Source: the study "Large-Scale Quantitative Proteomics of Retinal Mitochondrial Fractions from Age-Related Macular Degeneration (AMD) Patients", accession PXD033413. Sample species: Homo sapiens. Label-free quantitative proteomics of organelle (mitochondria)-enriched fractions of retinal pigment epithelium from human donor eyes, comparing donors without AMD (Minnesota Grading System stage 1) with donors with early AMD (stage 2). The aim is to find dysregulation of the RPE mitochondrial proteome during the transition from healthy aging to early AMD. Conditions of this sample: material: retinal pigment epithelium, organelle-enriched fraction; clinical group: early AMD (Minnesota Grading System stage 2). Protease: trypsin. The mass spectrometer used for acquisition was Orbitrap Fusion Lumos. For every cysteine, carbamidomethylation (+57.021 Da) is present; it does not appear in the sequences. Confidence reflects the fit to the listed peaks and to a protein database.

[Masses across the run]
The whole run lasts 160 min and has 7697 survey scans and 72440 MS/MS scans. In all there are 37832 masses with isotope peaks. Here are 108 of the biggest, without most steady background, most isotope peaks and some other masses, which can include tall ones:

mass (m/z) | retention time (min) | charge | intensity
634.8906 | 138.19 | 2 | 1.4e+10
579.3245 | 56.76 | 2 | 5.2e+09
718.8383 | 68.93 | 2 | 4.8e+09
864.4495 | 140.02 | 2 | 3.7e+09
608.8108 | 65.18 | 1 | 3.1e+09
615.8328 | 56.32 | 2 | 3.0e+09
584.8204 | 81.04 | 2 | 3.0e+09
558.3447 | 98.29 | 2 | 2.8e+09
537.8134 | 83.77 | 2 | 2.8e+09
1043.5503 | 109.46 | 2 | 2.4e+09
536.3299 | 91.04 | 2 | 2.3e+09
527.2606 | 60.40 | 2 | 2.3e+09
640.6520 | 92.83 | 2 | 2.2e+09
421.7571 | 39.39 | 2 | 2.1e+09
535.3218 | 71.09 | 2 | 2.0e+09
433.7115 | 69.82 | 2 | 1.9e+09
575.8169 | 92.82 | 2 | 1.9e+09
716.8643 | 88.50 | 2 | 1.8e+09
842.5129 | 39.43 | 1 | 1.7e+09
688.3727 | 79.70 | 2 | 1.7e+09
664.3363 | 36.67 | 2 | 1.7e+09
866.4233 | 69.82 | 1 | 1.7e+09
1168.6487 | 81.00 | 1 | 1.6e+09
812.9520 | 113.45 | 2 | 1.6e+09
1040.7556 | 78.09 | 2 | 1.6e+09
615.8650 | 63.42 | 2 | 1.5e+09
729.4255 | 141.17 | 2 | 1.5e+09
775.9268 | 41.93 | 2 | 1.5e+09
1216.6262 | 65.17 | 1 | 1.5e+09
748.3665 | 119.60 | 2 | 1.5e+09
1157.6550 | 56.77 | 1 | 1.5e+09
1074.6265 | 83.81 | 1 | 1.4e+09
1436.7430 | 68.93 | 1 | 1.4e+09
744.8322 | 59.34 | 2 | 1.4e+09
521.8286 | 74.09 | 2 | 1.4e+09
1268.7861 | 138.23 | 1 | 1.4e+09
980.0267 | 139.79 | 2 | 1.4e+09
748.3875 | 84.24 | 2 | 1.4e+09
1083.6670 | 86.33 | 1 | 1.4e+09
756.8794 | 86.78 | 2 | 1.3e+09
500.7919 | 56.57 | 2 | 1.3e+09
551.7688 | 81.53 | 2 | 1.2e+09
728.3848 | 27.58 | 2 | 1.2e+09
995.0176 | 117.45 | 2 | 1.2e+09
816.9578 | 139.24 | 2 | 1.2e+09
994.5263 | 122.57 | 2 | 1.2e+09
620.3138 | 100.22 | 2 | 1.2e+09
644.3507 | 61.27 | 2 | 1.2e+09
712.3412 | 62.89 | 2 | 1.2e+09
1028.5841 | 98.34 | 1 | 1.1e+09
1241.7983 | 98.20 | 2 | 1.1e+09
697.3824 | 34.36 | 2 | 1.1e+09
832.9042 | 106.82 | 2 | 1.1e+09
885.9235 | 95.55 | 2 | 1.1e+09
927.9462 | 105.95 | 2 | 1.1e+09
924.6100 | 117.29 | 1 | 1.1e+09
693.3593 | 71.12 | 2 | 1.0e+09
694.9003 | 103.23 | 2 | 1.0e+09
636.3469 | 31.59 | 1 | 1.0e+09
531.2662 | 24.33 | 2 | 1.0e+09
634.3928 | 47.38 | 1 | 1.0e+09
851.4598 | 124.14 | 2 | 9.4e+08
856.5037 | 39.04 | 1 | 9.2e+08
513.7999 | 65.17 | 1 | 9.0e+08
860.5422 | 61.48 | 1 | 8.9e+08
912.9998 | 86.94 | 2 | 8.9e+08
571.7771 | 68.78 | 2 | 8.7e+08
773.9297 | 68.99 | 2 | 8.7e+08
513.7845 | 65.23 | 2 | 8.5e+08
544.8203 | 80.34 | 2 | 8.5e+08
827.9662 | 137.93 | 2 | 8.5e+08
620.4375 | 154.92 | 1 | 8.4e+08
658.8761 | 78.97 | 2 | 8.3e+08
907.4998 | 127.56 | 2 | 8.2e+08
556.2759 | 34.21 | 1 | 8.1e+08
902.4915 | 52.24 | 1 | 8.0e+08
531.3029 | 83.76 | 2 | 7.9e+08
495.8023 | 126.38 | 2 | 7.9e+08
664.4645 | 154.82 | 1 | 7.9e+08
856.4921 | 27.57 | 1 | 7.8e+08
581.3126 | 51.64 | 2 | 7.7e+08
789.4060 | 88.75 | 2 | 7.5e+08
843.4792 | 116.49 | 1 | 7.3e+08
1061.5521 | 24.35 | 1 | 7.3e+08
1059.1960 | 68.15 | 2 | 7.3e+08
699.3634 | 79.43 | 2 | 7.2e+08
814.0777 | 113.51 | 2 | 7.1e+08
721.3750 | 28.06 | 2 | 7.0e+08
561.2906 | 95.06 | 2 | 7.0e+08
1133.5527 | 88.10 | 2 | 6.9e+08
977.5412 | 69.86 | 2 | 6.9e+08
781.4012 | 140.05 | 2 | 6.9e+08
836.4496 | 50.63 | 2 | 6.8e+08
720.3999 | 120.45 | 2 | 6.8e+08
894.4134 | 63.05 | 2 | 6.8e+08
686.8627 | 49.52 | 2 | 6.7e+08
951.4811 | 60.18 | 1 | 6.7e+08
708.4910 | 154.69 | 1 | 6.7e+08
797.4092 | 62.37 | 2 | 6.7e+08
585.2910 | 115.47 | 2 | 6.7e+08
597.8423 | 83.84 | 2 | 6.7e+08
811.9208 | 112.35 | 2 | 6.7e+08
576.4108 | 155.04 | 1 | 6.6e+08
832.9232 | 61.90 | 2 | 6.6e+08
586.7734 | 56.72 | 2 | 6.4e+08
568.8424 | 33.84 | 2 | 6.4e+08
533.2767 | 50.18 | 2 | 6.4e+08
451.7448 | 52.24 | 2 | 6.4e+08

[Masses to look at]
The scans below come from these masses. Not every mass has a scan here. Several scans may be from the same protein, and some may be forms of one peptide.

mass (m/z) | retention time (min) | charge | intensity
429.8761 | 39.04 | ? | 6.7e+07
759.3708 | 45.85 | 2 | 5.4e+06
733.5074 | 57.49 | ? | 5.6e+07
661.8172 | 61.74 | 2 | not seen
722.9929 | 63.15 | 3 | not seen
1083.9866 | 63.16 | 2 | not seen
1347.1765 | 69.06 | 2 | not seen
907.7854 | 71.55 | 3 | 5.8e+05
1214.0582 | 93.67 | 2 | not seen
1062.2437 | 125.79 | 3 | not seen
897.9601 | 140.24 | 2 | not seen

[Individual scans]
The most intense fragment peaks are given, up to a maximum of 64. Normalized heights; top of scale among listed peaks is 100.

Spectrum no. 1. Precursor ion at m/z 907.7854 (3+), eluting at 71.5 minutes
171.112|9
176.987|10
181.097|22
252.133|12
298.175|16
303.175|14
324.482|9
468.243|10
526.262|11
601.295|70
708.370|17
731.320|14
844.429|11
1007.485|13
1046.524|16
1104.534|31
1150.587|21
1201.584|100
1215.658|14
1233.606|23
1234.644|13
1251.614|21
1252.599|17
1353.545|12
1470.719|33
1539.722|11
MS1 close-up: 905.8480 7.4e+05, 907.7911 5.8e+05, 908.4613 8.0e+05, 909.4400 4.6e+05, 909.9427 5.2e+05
Peptide matches:
* SPLLSASHSGNVTPTAPPYLQES[Formyl]SPR 20%
* SPLLSASHSGNVTPTAPPYLQESS[Formyl]PR 20%
Identified fragments (best match):
1201.58 y10
601.30 y10^2
1470.72 y13
1104.53 y9
1233.61 b13-H2O
1150.59 b12
1251.61 b13
298.18 b3
731.32 y6
1007.49 y8
526.26 b11^2

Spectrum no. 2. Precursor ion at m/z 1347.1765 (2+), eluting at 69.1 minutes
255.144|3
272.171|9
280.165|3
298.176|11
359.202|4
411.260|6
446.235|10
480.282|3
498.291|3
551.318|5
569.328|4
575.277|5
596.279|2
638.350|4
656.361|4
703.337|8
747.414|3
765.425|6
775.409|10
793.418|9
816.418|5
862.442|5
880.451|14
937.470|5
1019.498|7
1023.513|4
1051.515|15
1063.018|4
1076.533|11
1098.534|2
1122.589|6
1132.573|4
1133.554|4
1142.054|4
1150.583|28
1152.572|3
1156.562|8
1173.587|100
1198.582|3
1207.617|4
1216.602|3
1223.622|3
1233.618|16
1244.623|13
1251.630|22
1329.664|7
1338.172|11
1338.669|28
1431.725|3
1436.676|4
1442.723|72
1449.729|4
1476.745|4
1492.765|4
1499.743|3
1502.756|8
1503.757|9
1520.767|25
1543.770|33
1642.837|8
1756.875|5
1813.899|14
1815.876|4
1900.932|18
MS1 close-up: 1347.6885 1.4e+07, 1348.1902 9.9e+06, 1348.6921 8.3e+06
Peptide matches:
* SPLLSASHSGNVTPTAPPYLQESSPR 99%
Identified fragments:
1173.59 y10
1442.72 y13
1543.77 y14
1150.58 b12
1338.67 precursor-NH3^2
1520.77 b16
1251.63 b13
1900.93 y18
1233.62 b13-H2O
1051.52 b11
1813.90 y17
880.45 b9
1244.62 y11
1076.53 y9
1338.17 precursor-H2O^2
298.18 b3
775.41 b8-H2O
446.24 y4
793.42 b8
272.17 y2
1503.76 b16-H2O M+1
1642.84 y15
703.34 y6
1156.56 y10-NH3
1502.76 b16-H2O
1019.50 y19^2
1122.59 a12
765.43 a8
411.26 b4
816.42 y7
575.28 y5
937.47 b10
862.44 b9-H2O
551.32 b6-H2O
1756.88 y16
1133.55 b12-NH3
1132.57 b12-H2O
1449.73 b15
1142.05 y22^2
638.35 b7-H2O
359.20 y3
1023.51 a11
1063.02 y20^2
569.33 b6
656.36 b7
1492.77 a16
1198.58 y23^2
1431.73 b15-H2O
280.17 b3-H2O
480.28 b5-H2O
255.14 y2-NH3
498.29 b5
1098.53 y21^2

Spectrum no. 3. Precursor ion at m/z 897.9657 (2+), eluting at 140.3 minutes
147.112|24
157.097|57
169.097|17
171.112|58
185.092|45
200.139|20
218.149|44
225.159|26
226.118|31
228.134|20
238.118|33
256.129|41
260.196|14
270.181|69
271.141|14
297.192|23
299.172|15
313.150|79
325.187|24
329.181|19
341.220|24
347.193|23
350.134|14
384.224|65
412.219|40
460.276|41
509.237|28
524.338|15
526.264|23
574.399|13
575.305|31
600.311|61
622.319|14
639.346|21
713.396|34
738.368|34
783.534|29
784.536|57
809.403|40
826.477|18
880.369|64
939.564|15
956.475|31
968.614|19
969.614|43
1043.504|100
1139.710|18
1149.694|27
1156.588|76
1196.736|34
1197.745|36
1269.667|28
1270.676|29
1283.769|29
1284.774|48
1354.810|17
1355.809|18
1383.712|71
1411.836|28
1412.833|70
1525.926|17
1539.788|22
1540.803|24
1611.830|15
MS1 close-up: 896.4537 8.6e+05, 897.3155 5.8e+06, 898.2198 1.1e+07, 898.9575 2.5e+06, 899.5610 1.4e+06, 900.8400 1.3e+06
Peptide matches:
* SPAGVNLLSFAYDLEAK 99%
Identified fragments:
1043.50 y9
313.15 b4
1156.59 y10
1383.71 y12
384.22 a5
157.10 a2
185.09 b2
218.15 y2
256.13 b3
460.28 y4
412.22 b5
809.40 y7
738.37 y6
238.12 b3-H2O
226.12 PAG internal
575.31 y5
956.48 y8
1270.68 y11 M+1
1269.67 y11
509.24 b6-NH3
325.19 PAGV internal
341.22 NLL internal
147.11 y1
347.19 y3
526.26 b6
639.35 b7
228.13 a3
200.14 y2-H2O
329.18 y3-H2O
169.10 PA internal
350.13 AYD internal
622.32 b7-NH3
271.14 GVN internal

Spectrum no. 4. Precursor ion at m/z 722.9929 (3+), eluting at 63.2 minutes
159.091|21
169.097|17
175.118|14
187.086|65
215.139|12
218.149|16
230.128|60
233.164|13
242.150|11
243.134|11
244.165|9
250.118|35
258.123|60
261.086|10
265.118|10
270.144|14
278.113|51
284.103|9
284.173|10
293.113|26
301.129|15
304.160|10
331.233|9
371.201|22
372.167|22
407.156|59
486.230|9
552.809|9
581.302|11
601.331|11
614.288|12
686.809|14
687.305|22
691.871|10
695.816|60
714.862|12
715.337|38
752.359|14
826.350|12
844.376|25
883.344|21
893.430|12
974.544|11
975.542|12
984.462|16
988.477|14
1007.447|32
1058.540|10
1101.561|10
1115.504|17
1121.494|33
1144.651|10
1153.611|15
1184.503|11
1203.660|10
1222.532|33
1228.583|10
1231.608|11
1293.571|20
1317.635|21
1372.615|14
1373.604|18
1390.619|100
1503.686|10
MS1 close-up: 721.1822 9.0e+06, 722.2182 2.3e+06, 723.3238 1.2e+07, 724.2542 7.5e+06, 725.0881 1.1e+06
Peptide matches:
* AWNYELPATNYETQDSHK 99%
Identified fragments:
1390.62 y12
230.13 a2
695.82 y12^2
258.12 b2
407.16 NYE internal
278.11 NY internal
715.34 y6
250.12 NY-CO internal
1121.49 y9
1222.53 y10
1007.45 y8
293.11 YE internal
844.38 y7
687.31 y12-NH3^2
371.20 y3
372.17 b3
159.09 immonium W
1293.57 y11
1373.60 y12-NH3
169.10 PA internal
301.13 WN internal
270.14 PAT internal
752.36 y13^2
686.81 y12-H2O^2
1372.62 y12-H2O
215.14 EL-CO internal
614.29 y5
243.13 EL internal
265.12 YE-CO internal
1503.69 y13
284.17 y2
486.23 y4

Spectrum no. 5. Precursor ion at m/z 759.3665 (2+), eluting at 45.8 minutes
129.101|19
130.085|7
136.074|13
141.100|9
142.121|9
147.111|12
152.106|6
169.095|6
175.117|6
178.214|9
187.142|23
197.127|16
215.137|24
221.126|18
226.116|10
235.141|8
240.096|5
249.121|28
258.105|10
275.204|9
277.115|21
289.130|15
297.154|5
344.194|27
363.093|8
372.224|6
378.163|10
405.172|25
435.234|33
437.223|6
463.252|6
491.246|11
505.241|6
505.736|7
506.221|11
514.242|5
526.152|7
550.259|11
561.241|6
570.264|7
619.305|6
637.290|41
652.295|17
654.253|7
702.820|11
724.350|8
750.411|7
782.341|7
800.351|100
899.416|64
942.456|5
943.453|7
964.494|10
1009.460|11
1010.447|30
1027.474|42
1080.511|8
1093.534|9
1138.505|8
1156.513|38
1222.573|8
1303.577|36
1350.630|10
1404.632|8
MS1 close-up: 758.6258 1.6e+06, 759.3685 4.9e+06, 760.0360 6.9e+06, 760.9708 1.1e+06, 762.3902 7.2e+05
Peptide matches:
* LTFEQVYSDCKK 99%
Identified fragments:
800.35 y6
899.42 y7
1027.47 y8
637.29 y5
1156.51 y9
1303.58 y10
435.23 y3
1010.45 y8-NH3
249.12 TF internal
344.19 b3-H2O
405.17 FEQ internal
215.14 b2
187.14 a2
277.12 FE internal
129.10 y1-H2O
221.13 TF-CO internal
652.30 y10^2
197.13 b2-H2O
289.13 CK internal
136.07 immonium Y
147.11 y1
550.26 y4
491.25 b4
506.22 TFEQ internal
702.82 y11^2
1009.46 y8-H2O
258.11 EQ internal
378.16 TFE internal
275.20 y2
363.09 SDC internal
1138.51 y9-H2O
1404.63 y11
782.34 y6-H2O
130.09 y1-NH3
526.15 YSDC internal
463.25 a4
619.31 b5
505.24 y8-H2O^2
240.10 EQ-H2O internal
514.24 y8^2
Likely co-fragmented peptide: APGAEEYAQQDVLK [z=2] - b2 169.10, b3 226.12, b4 297.15, y8 964.49, y9 1093.53, y12 1350.63

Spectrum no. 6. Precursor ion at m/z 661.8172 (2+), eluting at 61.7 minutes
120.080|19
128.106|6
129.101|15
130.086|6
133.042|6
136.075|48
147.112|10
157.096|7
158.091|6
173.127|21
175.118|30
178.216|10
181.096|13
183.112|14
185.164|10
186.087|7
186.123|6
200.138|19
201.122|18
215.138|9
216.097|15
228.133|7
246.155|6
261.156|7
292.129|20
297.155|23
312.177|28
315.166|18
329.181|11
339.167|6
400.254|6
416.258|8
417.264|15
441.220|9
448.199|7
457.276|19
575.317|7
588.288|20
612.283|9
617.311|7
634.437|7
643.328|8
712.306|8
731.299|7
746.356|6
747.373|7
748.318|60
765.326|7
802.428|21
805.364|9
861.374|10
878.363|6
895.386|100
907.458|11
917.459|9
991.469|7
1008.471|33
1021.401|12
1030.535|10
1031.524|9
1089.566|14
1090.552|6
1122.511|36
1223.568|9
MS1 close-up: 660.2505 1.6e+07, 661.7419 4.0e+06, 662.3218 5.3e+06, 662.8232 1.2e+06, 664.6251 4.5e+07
Peptide matches:
* VTNLFCFEHR 99%
Identified fragments:
895.39 y6
748.32 y5
1122.51 y8
1008.47 y7
175.12 y1
312.18 y2
297.16 b3-H2O
173.13 a2
588.29 y4
200.14 NL-CO internal
120.08 immonium F
201.12 b2
315.17 b3
216.10 TN internal
183.11 b2-H2O
329.18 TNL internal
612.28 y9^2
441.22 y3
1223.57 y9
575.32 b5
448.20 y6^2
228.13 NL internal
133.04 immonium C(cam)
878.36 y6-NH3
158.09 y1-NH3

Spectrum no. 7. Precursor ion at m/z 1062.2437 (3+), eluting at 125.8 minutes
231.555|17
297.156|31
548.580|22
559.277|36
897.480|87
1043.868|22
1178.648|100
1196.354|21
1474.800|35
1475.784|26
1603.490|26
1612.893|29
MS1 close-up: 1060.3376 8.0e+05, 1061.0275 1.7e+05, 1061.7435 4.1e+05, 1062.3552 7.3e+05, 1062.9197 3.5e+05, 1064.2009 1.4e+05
Peptide matches:
* RIINLGPVM[Oxidation]LISEEQPAQPALPIQPEGTR with an M+1 precursor 55%
Identified fragments:
1178.65 y11
897.48 y8
559.28 y5
1474.80 y14
297.16 QPA internal

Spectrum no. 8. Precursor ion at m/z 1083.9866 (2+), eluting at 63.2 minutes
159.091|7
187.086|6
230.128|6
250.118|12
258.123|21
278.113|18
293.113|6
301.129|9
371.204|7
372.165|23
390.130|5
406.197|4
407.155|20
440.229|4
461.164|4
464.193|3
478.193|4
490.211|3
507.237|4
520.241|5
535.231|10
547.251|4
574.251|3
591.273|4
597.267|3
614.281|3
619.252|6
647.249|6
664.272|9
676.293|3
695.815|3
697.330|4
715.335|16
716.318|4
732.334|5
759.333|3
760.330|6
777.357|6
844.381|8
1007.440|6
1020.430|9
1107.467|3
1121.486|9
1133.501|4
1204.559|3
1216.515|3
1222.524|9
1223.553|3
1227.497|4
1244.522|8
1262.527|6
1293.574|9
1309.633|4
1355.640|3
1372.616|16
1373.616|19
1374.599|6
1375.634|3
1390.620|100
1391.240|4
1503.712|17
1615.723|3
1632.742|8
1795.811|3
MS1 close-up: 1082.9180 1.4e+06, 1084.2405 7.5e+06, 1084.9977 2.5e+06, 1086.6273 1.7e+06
The same neutral mass as scan 4, in a different charge state and at about the same time. The peaks in common include scan 4's y7, y8, y9, y10, y11, y12, y12^2 and y13.
Peptide matches:
* AWNYELPATNYETQDSHK 99%
Identified fragments:
1390.62 y12
372.17 b3
258.12 b2
407.16 NYE internal
1373.62 y12-H2O M+1
278.11 NY internal
1503.71 y13
715.34 y6
1372.62 y12-H2O
250.12 NY-CO internal
535.23 b4
1121.49 y9
301.13 WN internal
1293.57 y11
1222.52 y10
664.27 b5
1632.74 y14
844.38 y7
159.09 immonium W
371.20 y3
293.11 YE internal
647.25 b5-NH3
1007.44 y8
777.36 b6
230.13 a2
760.33 b6-NH3
520.24 NYEL internal
507.24 a4
406.20 YEL internal
547.25 PATNY internal
697.33 y6-H2O
1795.81 y15
464.19 WNY internal
676.29 PATNYE internal
1615.72 y14-NH3
614.28 y5
597.27 y5-NH3
695.82 y12^2

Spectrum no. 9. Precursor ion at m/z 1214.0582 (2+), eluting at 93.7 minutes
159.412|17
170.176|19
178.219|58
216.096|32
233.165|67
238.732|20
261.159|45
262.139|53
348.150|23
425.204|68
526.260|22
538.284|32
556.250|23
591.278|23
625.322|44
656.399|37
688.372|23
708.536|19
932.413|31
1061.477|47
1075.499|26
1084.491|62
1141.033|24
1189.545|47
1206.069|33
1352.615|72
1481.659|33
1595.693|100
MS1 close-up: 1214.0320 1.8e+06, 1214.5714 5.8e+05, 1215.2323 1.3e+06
Peptide matches:
* FLSQDQINEYKECFSLYDK 99%
Identified fragments:
1595.69 y12
1352.62 y10
425.20 y3
233.17 a2
262.14 y2
1189.55 y9
1061.48 y8
261.16 b2
625.32 y5
1481.66 y11
216.10 SQ internal
538.28 y4
932.41 y7
1075.50 b9
591.28 b5

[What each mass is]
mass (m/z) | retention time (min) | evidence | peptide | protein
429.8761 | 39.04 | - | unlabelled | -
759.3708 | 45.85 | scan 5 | LTFEQVYSDCKK | PROM1
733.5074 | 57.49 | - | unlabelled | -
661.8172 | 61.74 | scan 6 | VTNLFCFEHR | ZFPL1
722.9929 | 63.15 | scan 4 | AWNYELPATNYETQDSHK | PROM1
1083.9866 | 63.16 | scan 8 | AWNYELPATNYETQDSHK | PROM1
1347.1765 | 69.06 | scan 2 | SPLLSASHSGNVTPTAPPYLQESSPR | PIP4P2
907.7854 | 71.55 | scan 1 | SPLLSASHSGNVTPTAPPYLQES[Formyl]SPR (only a guess) | PIP4P2, if the peptide is right
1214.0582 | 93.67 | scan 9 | FLSQDQINEYKECFSLYDK | CALML4
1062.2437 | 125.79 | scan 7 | RIINLGPVM[Oxidation]LISEEQPAQPALPIQPEGTR with an M+1 precursor (uncertain) | PIP4P2, if the peptide is right
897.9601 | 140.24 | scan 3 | SPAGVNLLSFAYDLEAK | PROM1

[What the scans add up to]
- Scans 3, 4, 5 and 8: 3 peptides of Prominin-1 (PROM1, O43490). These scans cover residues 31-48, 554-565 and 641-657 of its 865 residues.